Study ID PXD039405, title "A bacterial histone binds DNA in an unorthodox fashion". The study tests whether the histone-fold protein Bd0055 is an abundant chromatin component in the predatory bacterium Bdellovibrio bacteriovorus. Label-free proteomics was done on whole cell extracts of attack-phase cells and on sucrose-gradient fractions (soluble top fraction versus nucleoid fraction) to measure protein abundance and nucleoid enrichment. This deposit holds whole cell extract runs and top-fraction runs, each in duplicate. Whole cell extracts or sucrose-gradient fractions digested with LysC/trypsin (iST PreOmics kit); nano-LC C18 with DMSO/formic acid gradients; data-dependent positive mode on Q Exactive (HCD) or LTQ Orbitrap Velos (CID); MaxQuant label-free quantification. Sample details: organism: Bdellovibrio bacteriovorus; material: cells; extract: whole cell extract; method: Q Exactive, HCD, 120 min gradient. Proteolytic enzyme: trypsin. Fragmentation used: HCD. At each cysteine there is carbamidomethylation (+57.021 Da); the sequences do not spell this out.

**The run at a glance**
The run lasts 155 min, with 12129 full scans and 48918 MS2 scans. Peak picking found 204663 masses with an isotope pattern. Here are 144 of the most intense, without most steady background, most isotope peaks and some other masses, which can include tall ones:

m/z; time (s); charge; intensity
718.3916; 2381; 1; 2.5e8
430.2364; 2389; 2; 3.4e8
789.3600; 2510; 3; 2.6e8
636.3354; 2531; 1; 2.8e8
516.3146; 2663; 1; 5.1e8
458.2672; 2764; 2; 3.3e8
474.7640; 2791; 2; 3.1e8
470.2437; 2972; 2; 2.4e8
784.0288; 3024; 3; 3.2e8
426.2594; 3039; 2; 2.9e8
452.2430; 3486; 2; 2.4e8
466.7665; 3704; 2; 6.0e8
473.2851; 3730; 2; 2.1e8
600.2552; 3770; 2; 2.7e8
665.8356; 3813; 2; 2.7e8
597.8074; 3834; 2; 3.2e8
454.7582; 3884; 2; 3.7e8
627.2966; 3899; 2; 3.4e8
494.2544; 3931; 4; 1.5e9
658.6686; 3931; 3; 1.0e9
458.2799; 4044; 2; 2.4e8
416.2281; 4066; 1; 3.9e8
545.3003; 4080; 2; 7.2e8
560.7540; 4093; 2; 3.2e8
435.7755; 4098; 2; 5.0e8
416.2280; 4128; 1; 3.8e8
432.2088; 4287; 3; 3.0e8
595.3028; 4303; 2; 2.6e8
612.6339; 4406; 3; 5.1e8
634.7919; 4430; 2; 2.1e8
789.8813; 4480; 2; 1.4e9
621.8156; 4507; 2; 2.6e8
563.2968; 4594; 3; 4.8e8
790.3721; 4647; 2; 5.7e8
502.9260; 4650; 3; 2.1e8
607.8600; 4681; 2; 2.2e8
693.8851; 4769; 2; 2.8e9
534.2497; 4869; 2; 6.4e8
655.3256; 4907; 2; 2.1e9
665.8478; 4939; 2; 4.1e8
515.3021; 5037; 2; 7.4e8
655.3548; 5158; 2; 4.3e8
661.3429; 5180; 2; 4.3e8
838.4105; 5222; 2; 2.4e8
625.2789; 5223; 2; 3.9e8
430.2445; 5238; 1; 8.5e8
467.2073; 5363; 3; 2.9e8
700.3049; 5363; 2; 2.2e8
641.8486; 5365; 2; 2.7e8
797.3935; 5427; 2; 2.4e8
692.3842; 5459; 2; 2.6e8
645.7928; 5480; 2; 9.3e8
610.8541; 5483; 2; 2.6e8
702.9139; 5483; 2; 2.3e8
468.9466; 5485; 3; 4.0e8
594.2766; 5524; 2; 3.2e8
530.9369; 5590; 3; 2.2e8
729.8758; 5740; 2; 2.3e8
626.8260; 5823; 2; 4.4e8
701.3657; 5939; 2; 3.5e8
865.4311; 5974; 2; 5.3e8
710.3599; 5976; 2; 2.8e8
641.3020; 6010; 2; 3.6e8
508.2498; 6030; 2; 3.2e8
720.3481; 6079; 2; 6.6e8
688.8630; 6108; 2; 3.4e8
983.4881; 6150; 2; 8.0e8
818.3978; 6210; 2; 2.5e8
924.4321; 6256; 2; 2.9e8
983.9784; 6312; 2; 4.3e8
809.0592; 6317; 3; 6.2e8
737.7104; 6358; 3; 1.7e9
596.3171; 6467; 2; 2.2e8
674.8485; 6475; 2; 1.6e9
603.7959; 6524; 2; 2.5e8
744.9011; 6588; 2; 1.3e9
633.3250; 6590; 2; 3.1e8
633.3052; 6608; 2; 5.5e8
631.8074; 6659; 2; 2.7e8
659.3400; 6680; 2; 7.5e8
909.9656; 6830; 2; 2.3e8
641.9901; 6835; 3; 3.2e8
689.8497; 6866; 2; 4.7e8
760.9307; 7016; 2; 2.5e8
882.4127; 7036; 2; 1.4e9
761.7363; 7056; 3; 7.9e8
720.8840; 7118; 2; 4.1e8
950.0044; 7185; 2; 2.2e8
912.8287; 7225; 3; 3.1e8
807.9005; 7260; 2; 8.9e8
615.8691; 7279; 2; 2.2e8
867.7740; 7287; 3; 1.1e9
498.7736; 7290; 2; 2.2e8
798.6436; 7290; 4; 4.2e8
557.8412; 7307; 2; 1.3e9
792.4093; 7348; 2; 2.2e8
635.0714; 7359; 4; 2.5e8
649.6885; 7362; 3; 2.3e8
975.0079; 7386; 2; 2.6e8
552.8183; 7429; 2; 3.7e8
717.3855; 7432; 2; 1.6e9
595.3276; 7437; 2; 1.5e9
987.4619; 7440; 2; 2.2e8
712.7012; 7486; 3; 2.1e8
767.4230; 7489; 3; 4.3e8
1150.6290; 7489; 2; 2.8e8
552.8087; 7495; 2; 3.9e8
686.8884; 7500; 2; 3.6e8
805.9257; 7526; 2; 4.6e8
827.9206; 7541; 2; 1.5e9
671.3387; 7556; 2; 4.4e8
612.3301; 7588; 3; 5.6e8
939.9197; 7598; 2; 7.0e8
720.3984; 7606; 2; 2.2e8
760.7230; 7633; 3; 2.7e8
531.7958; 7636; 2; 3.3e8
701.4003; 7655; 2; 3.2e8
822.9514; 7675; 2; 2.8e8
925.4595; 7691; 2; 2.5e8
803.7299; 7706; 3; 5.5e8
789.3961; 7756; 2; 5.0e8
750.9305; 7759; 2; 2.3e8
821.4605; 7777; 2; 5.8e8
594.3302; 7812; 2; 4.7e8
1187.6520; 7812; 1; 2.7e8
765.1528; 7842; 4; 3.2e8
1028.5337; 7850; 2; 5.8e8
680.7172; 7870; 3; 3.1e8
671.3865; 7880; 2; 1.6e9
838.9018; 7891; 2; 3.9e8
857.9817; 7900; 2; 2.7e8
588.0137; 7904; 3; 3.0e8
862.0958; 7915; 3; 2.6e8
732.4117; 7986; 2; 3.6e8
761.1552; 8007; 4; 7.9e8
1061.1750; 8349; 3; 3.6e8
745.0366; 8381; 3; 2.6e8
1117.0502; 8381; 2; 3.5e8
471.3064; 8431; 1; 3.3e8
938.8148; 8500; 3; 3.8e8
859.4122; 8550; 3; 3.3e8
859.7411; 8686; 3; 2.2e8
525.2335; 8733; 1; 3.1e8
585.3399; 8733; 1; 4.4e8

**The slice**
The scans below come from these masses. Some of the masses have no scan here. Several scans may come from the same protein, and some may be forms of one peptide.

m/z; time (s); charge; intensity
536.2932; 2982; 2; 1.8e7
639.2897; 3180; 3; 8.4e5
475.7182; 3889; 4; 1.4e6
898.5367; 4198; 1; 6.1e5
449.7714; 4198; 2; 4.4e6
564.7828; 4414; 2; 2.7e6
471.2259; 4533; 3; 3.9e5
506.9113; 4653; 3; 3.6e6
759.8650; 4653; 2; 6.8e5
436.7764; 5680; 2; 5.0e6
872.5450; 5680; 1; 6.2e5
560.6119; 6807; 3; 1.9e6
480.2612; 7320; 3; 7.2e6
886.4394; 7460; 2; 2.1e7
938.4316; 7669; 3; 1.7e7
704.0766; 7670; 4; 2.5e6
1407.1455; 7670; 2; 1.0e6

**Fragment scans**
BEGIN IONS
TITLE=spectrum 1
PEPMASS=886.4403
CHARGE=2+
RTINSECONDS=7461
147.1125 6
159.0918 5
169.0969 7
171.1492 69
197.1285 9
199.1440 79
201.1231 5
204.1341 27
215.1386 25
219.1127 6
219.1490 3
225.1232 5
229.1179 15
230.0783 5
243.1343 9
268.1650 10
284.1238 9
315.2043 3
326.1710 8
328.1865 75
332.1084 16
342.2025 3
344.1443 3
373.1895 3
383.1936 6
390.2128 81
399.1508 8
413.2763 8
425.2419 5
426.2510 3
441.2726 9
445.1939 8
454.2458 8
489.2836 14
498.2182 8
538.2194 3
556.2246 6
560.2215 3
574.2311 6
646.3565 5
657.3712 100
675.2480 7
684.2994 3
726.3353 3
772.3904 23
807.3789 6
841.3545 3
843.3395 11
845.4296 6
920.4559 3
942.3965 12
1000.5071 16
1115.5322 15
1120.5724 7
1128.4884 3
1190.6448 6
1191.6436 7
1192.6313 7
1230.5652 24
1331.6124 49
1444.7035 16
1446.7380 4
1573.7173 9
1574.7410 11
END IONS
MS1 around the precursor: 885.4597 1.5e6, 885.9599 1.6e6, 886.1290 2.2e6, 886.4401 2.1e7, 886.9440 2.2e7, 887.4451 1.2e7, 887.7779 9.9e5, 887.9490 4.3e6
Top hit: VVEITDDIDDPAVWGK (confident)
Protein: nitrite reductase (cytochrome; ammonia-forming) (nrfA, Q6MJF3)
Peak identities:
657.3712	y(6)
390.2128	y(3)
199.1440	b(2)
328.1865	b(3)
171.1492	a(2)
1331.6124	y(12)
204.1341	y(2)
215.1386	int. IT
1230.5652	y(11)
772.3904	y(7)
1444.7035	y(13)
332.1084	int. TDD
1000.5071	y(9)
229.1179	int. VE
489.2836	y(4)
268.1650	int. PAV
1573.7173	y(14)
284.1238	int. DPA
441.2726	b(4)
243.1343	int. EI
197.1285	int. IT-H2O
413.2763	a(4)
445.1939	int. ITDD
399.1508	int. DDPA
454.2458	int. PAVW
169.0969	int. PA
147.1125	y(1)
383.1936	int. DPAV
159.0918	imm(W)
201.1231	int. VE-CO
225.1232	int. EI-H2O
344.1443	int. DDI
373.1895	y(3)-NH3
342.2025	int. VEI

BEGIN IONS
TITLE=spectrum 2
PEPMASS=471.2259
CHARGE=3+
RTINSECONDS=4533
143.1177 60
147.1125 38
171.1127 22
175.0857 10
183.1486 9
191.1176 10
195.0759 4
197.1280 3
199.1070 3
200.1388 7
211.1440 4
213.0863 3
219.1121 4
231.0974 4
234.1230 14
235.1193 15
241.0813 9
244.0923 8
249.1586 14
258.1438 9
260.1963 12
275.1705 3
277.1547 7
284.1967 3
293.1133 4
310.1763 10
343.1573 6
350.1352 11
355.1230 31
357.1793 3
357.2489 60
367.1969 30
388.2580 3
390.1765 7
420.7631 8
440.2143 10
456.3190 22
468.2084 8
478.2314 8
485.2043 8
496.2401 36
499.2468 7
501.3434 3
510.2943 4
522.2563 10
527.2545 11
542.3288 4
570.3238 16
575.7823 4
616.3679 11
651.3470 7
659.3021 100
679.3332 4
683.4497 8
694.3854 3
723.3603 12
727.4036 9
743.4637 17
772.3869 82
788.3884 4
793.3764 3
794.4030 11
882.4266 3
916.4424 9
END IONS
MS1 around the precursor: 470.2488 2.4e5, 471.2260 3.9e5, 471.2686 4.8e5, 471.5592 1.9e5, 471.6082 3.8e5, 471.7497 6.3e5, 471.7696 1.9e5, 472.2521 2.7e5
Top hit: NFPHQYDSYLK (confident)
Protein: nitrite reductase (cytochrome; ammonia-forming) (nrfA, Q6MJF3)
Peak identities:
147.1125	y(1)
496.2401	b(4)
234.1230	a(2)
260.1963	y(2)
527.2545	y(8) 2+
916.4424	y(7)
788.3884	y(6)
510.2943	y(4)
575.7823	y(9) 2+
Probably co-isolated: GLIYEGYK [z=2] - b(2) 171.1127, b(3) 284.1967, y(2) 310.1763, y(3) 367.1969, y(5) 659.3021, y(6) 772.3869

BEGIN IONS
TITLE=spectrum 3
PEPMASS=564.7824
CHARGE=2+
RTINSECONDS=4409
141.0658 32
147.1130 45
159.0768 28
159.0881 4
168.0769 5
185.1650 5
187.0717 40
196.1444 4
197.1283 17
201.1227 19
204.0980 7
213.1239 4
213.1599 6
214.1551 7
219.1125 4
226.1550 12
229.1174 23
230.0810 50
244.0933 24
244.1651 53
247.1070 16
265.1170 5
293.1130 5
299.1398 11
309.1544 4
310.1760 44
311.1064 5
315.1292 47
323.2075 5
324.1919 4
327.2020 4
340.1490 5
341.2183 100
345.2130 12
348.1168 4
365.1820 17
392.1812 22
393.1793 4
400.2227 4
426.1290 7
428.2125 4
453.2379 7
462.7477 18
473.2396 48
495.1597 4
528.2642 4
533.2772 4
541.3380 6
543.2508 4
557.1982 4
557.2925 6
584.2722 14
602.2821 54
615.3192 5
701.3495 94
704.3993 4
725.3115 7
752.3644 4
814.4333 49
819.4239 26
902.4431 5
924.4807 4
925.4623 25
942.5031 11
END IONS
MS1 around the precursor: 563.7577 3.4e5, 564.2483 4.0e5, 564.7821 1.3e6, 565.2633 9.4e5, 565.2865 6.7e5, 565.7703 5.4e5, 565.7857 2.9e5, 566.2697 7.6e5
Top hit: ADQIVEYYK (confident)
Protein: nitrite reductase (cytochrome; ammonia-forming) (nrfA, Q6MJF3)
Peak identities:
701.3495	y(5)
602.2821	y(4)
814.4333	y(6)
473.2396	y(3)
315.1292	b(3)
147.1130	y(1)
310.1760	y(2)
187.0717	b(2)
159.0768	a(2)
925.4623	y(7)-NH3
244.0933	int. DQ
229.1174	int. VE
392.1812	int. VEY
201.1227	int. VE-CO
462.7477	y(7)-H2O 2+
584.2722	y(4)-H2O
213.1599	int. IV
185.1650	int. IV-CO
293.1130	int. EY
265.1170	int. EY-CO
924.4807	y(7)-H2O
428.2125	b(4)
Probably co-isolated: YM(+15.99)DYSLPPK [z=2] - y(2) 244.1651, b(2) 311.1064, y(3) 341.2183, y(5) 541.3380, y(6) 704.3993, y(7) 819.4239

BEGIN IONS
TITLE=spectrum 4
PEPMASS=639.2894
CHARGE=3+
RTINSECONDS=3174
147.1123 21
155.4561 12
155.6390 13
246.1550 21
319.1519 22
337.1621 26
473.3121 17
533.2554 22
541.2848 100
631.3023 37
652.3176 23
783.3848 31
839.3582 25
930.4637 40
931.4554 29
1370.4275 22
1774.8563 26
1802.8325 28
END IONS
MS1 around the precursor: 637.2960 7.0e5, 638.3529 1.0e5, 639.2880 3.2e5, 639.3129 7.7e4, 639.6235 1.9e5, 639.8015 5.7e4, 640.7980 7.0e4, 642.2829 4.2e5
Top hit: AQHPEFEM(+15.99)FNQGTHAR (fairly confident)
Protein: nitrite reductase (cytochrome; ammonia-forming) (nrfA, Q6MJF3)
Peak identities:
541.2848	y(5)
930.4637	y(8)
783.3848	y(7)
337.1621	b(3)
839.3582	b(7)
652.3176	y(6)-NH3
319.1519	b(3)-H2O
246.1550	y(2)

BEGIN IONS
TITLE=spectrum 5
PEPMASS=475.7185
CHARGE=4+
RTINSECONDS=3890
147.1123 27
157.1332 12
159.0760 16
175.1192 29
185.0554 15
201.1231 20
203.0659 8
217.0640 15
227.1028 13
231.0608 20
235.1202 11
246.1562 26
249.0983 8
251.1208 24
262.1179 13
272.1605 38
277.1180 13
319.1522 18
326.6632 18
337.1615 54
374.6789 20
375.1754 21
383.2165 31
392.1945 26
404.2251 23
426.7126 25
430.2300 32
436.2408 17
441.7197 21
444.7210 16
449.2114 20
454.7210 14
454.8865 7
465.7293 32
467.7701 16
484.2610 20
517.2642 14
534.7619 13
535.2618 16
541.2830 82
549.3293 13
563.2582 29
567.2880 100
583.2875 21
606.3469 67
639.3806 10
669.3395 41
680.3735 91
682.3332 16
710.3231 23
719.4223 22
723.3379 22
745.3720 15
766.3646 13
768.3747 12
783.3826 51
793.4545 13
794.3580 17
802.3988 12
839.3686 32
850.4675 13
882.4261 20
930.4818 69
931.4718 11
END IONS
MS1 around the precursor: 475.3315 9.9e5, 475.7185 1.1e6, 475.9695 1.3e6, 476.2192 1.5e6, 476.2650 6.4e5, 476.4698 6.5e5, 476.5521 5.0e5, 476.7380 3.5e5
Against scan 4, the neutral mass is about 16.00 Da lighter. The peaks in common include that scan's b(3), b(7), y(2), y(5) and y(7).
Top hit: AQHPEFEMFNQGTHAR (confident)
Protein: nitrite reductase (cytochrome; ammonia-forming) (nrfA, Q6MJF3)
Peak identities:
541.2830	y(5)
337.1615	b(3)
783.3826	y(7)
669.3395	y(6)
839.3686	b(7)
465.7293	y(8) 2+
383.2165	y(3)
175.1192	y(1)
563.2582	b(5)
246.1562	y(2)
392.1945	y(7) 2+
710.3231	b(6)
484.2610	y(4)
326.6632	y(6)-NH3 2+
319.1522	b(3)-H2O
535.2618	a(5)
682.3332	a(6)
766.3646	y(7)-NH3

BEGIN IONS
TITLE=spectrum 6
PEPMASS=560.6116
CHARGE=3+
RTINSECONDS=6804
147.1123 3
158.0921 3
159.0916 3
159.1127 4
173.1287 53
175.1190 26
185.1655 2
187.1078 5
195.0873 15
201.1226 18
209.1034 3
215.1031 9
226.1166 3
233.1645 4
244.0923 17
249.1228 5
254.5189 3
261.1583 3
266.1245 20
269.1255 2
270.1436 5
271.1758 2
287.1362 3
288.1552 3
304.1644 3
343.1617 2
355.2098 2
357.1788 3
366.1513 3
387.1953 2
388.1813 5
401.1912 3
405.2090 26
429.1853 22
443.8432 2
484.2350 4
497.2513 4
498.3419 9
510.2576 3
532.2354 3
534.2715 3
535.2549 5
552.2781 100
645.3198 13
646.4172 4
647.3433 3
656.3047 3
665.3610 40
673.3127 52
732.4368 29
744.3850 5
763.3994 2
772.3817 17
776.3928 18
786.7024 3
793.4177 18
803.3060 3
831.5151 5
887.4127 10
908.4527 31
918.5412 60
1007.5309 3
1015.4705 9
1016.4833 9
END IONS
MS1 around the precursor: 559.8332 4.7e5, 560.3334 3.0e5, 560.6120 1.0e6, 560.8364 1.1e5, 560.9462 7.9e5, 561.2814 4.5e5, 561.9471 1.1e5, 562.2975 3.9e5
Top hit: GHAYMLVDQIFTER (confident)
Protein: nitrite reductase (cytochrome; ammonia-forming) (nrfA, Q6MJF3)
Peak identities:
552.2781	y(4)
673.3127	b(6)
665.3610	y(5)
908.4527	y(7)
405.2090	y(3)
175.1190	y(1)
429.1853	b(4)
266.1245	b(3)
793.4177	y(6)
776.3928	y(6)-NH3
244.0923	int. DQ
772.3817	b(7)
195.0873	b(2)
645.3198	a(6)
887.4127	b(8)
215.1031	int. VD
1015.4705	b(9)
187.1078	int. VD-CO
744.3850	a(7)
535.2549	y(4)-NH3
388.1813	y(3)-NH3
249.1228	int. FT
233.1645	int. IF-CO
304.1644	y(2)
287.1362	y(2)-NH3
647.3433	y(5)-H2O
357.1788	int. DQI
401.1912	a(4)
366.1513	int. AYM
158.0921	y(1)-NH3
261.1583	int. IF
534.2715	y(4)-H2O
209.1034	int. HA
343.1617	int. VDQ
387.1953	y(3)-H2O
Probably co-isolated: TVSVSFPIIR [z=2] - b(2) 201.1226, b(3) 288.1552, y(4) 498.3419, y(6) 732.4368, y(8) 918.5412

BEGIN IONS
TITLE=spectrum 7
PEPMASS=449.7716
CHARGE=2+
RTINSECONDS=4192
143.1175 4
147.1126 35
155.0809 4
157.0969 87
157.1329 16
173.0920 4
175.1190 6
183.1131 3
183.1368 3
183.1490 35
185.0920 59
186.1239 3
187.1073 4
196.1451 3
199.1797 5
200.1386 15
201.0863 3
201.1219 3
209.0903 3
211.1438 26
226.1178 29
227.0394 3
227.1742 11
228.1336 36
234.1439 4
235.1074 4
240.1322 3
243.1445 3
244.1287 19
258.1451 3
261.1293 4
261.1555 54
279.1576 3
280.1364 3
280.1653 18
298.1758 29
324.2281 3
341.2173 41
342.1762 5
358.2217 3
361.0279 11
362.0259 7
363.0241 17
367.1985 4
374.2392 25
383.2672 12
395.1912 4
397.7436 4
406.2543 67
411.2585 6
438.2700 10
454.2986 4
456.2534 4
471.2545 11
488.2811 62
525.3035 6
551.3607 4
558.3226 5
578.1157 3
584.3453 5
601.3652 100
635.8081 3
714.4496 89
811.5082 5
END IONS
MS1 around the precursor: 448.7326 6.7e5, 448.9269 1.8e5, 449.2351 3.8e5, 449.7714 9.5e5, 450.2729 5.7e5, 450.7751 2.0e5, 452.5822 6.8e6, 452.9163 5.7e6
Top hit: SPLLNINK (confident)
Protein: nitrite reductase (cytochrome; ammonia-forming) (nrfA, Q6MJF3)
Peak identities:
601.3652	y(5)
714.4496	y(6)
157.0969	a(2)
406.2543	y(7) 2+
488.2811	y(4)
185.0920	b(2)
261.1555	y(2)
341.2173	int. LLN
228.1336	int. LN
183.1490	int. PL-CO
147.1126	y(1)
298.1758	b(3)
211.1438	int. PL
374.2392	y(3)
244.1287	y(2)-NH3
280.1653	b(3)-H2O
200.1386	int. LN-CO
383.2672	a(4)
227.1742	int. LL
471.2545	y(4)-NH3
438.2700	int. PLLN
525.3035	b(5)
411.2585	b(4)
342.1762	int. NIN
199.1797	int. LL-CO
811.5082	y(7)
584.3453	y(5)-NH3
397.7436	y(7)-NH3 2+
454.2986	int. LLNI
324.2281	int. PLL
243.1445	y(2)-H2O

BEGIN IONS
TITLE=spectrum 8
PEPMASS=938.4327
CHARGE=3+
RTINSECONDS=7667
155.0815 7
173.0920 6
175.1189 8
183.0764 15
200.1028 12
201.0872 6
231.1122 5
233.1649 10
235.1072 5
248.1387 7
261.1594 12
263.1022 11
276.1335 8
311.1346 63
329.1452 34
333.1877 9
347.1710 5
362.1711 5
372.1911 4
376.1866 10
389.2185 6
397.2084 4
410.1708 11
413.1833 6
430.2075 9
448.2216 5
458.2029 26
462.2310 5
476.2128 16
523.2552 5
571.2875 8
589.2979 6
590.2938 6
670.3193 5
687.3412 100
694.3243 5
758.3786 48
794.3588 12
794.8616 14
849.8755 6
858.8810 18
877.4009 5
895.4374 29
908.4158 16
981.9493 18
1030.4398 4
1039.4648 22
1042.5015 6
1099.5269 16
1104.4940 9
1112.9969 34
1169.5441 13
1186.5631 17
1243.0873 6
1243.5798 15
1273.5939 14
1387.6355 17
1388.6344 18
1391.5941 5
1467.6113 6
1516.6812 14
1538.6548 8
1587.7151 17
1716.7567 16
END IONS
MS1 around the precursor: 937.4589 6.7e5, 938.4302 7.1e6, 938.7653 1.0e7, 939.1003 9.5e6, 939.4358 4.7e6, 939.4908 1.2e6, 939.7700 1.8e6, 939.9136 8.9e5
Top hit: EAQFLFDFVEAENSSGFHAPQESAR (confident)
Protein: nitrite reductase (cytochrome; ammonia-forming) (nrfA, Q6MJF3)
Peak identities:
687.3412	y(6)
311.1346	b(3)-H2O
758.3786	y(7)
1112.9969	y(20) 2+
329.1452	b(3)
895.4374	y(8)
458.2029	b(4)-H2O
1039.4648	y(19) 2+
858.8810	y(16) 2+
981.9493	y(18) 2+
1388.6344	y(13) iso1
1387.6355	y(13)
1587.7151	y(15)
1186.5631	y(11)
908.4158	y(17) 2+
1099.5269	y(10)
476.2128	b(4)
1716.7567	y(16)
183.0764	b(2)-H2O
1516.6812	y(14)
794.8616	y(15) 2+ iso1
1273.5939	y(12)
1169.5441	y(21) 2+
794.3588	y(15) 2+
261.1594	int. FL
200.1028	int. AQ
410.1708	int. FDF
263.1022	int. FD
376.1866	int. LFD
233.1649	int. FL-CO
333.1877	y(3)
1104.4940	y(20)-NH3 2+
571.2875	b(5)-H2O
175.1189	y(1)
276.1335	int. QF
248.1387	int. QF-CO
590.2938	y(5)
173.0920	a(2)
1042.5015	y(9)
589.2979	b(5)
201.0872	b(2)
389.2185	int. QFL
849.8755	y(16)-H2O 2+
523.2552	int. FLFD
670.3193	y(6)-NH3
448.2216	y(8) 2+
694.3243	y(13) 2+
462.2310	y(4)
362.1711	int. DFV
347.1710	int. AQF
235.1072	int. FD-CO

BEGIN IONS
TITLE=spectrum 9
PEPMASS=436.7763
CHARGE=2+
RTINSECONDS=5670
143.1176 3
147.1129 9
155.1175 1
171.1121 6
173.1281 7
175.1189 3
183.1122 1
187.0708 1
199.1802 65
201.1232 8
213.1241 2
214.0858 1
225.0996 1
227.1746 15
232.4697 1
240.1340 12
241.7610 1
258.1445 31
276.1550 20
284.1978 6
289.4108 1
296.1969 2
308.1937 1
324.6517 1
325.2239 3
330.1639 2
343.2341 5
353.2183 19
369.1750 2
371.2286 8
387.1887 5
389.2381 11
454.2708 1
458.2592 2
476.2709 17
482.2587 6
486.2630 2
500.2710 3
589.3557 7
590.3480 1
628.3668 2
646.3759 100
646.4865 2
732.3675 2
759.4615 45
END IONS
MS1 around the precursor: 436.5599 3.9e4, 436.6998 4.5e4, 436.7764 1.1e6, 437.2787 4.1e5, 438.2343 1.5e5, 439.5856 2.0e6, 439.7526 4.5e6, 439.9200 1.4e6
Top hit: ILGLSIEK (confident)
Protein: nitrite reductase (cytochrome; ammonia-forming) (nrfA, Q6MJF3)
Peak identities:
646.3759	y(6)
199.1802	a(2)
759.4615	y(7)
258.1445	y(2)-H2O
276.1550	y(2)
476.2709	y(4)
227.1746	b(2)
389.2381	y(3)
147.1129	y(1)
201.1232	int. LS
371.2286	y(3)-H2O
173.1281	int. LS-CO
589.3557	y(5)
171.1121	int. LG
284.1978	b(3)
143.1176	int. LG-CO
628.3668	y(6)-H2O
330.1639	int. SIE
458.2592	y(4)-H2O
183.1122	int. LS-H2O

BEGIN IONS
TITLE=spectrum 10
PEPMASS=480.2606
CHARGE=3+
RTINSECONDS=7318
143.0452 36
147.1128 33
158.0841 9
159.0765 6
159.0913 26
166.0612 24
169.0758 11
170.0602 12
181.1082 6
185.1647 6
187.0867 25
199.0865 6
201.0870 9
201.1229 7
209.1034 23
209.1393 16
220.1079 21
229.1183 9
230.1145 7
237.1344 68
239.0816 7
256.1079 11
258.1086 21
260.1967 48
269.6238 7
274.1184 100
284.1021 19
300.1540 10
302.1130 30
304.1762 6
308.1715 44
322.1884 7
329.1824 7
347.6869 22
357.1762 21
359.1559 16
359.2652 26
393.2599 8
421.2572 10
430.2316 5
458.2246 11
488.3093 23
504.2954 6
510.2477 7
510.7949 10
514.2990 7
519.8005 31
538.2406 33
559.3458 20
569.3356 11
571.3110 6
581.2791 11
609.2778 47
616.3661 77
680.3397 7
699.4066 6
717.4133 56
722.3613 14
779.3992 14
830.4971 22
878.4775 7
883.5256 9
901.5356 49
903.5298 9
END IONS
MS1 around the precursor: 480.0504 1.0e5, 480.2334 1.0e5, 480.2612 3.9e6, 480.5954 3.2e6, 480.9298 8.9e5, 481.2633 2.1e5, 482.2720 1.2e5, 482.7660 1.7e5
Top hit: DWVHALTGAEVLK (confident)
Protein: nitrite reductase (cytochrome; ammonia-forming) (nrfA, Q6MJF3)
Peak identities:
274.1184	a(2)
616.3661	y(6)
237.1344	int. VH
717.4133	y(7)
901.5356	y(9)
260.1967	y(2)
609.2778	b(5)
308.1715	int. VHA
147.1128	y(1)
538.2406	b(4)
519.8005	y(10) 2+
302.1130	b(2)
359.2652	y(3)
159.0913	imm(W)
488.3093	y(4)
209.1034	int. HA
830.4971	y(8)
357.1762	int. GAEV
258.1086	int. GAE
559.3458	y(5)
284.1021	b(2)-H2O
209.1393	int. VH-CO
359.1559	int. TGAE
722.3613	b(6)
581.2791	a(5)
569.3356	y(11) 2+
510.7949	y(10)-H2O 2+
421.2572	int. VHAL
300.1540	int. AEV
201.0870	int. AE
883.5256	y(9)-H2O
229.1183	int. EV
322.1884	int. HAL
269.6238	b(4) 2+
201.1229	int. EV-CO
230.1145	int. TGA
510.2477	a(4)
181.1082	int. HA-CO
699.4066	y(7)-H2O
159.0765	int. TG

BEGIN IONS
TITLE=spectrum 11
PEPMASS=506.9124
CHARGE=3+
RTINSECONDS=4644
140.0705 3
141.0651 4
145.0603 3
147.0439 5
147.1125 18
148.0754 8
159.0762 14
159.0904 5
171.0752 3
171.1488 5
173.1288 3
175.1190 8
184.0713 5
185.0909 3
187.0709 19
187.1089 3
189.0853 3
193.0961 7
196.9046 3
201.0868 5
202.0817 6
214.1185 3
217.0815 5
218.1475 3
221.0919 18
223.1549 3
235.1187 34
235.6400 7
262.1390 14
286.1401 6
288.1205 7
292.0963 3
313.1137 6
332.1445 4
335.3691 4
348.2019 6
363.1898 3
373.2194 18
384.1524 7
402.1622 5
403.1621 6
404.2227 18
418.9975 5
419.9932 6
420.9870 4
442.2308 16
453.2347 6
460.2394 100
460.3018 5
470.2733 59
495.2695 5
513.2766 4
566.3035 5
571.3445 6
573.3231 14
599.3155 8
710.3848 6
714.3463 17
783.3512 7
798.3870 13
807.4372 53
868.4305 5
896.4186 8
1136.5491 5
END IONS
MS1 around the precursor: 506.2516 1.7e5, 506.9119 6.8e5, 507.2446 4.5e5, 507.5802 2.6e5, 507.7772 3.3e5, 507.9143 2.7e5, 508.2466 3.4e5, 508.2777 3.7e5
Top hit: YGGSEAFPHIPTDK (confident)
Protein: nitrite reductase (cytochrome; ammonia-forming) (nrfA, Q6MJF3)
Peak identities:
460.2394	y(4)
807.4372	y(7)
235.1187	int. PH
221.0919	b(2)
404.2227	y(7) 2+
147.1125	y(1)
442.2308	y(4)-H2O
573.3231	y(5)
262.1390	y(2)
193.0961	a(2)
288.1205	int. SEA
710.3848	y(6)
202.0817	int. GGS
348.2019	int. PHI
495.2695	int. FPHI
217.0815	int. SE
201.0868	int. EA
184.0713	int. GGS-H2O
513.2766	y(9) 2+
363.1898	y(3)
189.0853	int. SE-CO
145.0603	int. GS

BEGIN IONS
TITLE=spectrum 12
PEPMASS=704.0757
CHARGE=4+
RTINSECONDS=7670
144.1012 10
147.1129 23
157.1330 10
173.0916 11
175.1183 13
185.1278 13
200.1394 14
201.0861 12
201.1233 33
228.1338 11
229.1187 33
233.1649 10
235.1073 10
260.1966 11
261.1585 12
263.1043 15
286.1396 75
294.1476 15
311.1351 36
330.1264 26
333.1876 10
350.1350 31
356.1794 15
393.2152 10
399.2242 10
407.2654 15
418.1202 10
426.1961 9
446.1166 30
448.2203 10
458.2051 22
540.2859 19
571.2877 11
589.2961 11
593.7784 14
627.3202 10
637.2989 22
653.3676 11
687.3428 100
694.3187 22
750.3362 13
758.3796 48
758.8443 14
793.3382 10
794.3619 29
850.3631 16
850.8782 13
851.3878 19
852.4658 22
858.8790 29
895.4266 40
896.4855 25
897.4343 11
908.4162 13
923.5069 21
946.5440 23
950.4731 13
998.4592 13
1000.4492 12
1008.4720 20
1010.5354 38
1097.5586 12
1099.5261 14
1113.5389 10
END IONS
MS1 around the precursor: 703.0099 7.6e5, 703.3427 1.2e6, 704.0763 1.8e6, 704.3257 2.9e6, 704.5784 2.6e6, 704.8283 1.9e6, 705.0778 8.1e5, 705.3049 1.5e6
Same neutral mass as scan 8, in a different charge state and at about the same time. Shared peaks include scan 8's y(7), y(8), y(8) 2+, y(10), y(13) 2+, y(15) 2+, y(16) 2+ and y(17) 2+.
Top hit: EAQFLFDFVEAENSSGFHAPQESAR (confident)
Protein: nitrite reductase (cytochrome; ammonia-forming) (nrfA, Q6MJF3)
Peak identities:
687.3428	y(6)
758.3796	y(7)
895.4266	y(8)
311.1351	b(3)-H2O
229.1187	int. VE
201.1233	int. VE-CO
858.8790	y(16) 2+
794.3619	y(15) 2+
330.1264	int. EAE
694.3187	y(13) 2+
458.2051	b(4)-H2O
637.2989	y(12) 2+
851.3878	b(7)
850.3631	y(16)-NH3 2+
263.1043	int. FD
758.8443	y(14) 2+
1099.5261	y(10)
593.7784	y(11) 2+
908.4162	y(17) 2+
750.3362	y(14)-NH3 2+
998.4592	b(8)
175.1183	y(1)
201.0861	b(2)
261.1585	int. FL
589.2961	b(5)
571.2877	b(5)-H2O
173.0916	a(2)
235.1073	int. FD-CO
333.1876	y(3)
233.1649	int. FL-CO
448.2203	y(8) 2+
426.1961	int. APQE

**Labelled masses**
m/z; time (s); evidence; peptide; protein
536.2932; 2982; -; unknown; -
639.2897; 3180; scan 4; AQHPEFEM(+15.99)FNQGTHAR; nrfA
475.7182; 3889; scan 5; AQHPEFEMFNQGTHAR; nrfA
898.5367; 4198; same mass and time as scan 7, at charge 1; SPLLNINK; nrfA
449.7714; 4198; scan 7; SPLLNINK; nrfA
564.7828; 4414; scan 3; ADQIVEYYK; nrfA
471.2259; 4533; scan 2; NFPHQYDSYLK; nrfA
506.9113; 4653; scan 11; YGGSEAFPHIPTDK; nrfA
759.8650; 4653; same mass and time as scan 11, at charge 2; YGGSEAFPHIPTDK; nrfA
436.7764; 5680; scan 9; ILGLSIEK; nrfA
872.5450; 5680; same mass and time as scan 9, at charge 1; ILGLSIEK; nrfA
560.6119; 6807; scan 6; GHAYMLVDQIFTER; nrfA
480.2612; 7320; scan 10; DWVHALTGAEVLK; nrfA
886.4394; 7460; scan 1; VVEITDDIDDPAVWGK; nrfA
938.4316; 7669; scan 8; EAQFLFDFVEAENSSGFHAPQESAR; nrfA
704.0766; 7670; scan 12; EAQFLFDFVEAENSSGFHAPQESAR; nrfA
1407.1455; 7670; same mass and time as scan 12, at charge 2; EAQFLFDFVEAENSSGFHAPQESAR; nrfA

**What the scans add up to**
- Scans 1, 2, 3, 4, 5, 6, 7, 8, 9, 10, 11 and 12: 10 peptides of nitrite reductase (cytochrome; ammonia-forming) (nrfA, Q6MJF3). These scans cover residues 42-68, 77-90, 125-138, 268-276, 282-310, 337-344 and 408-440 of its 459 residues.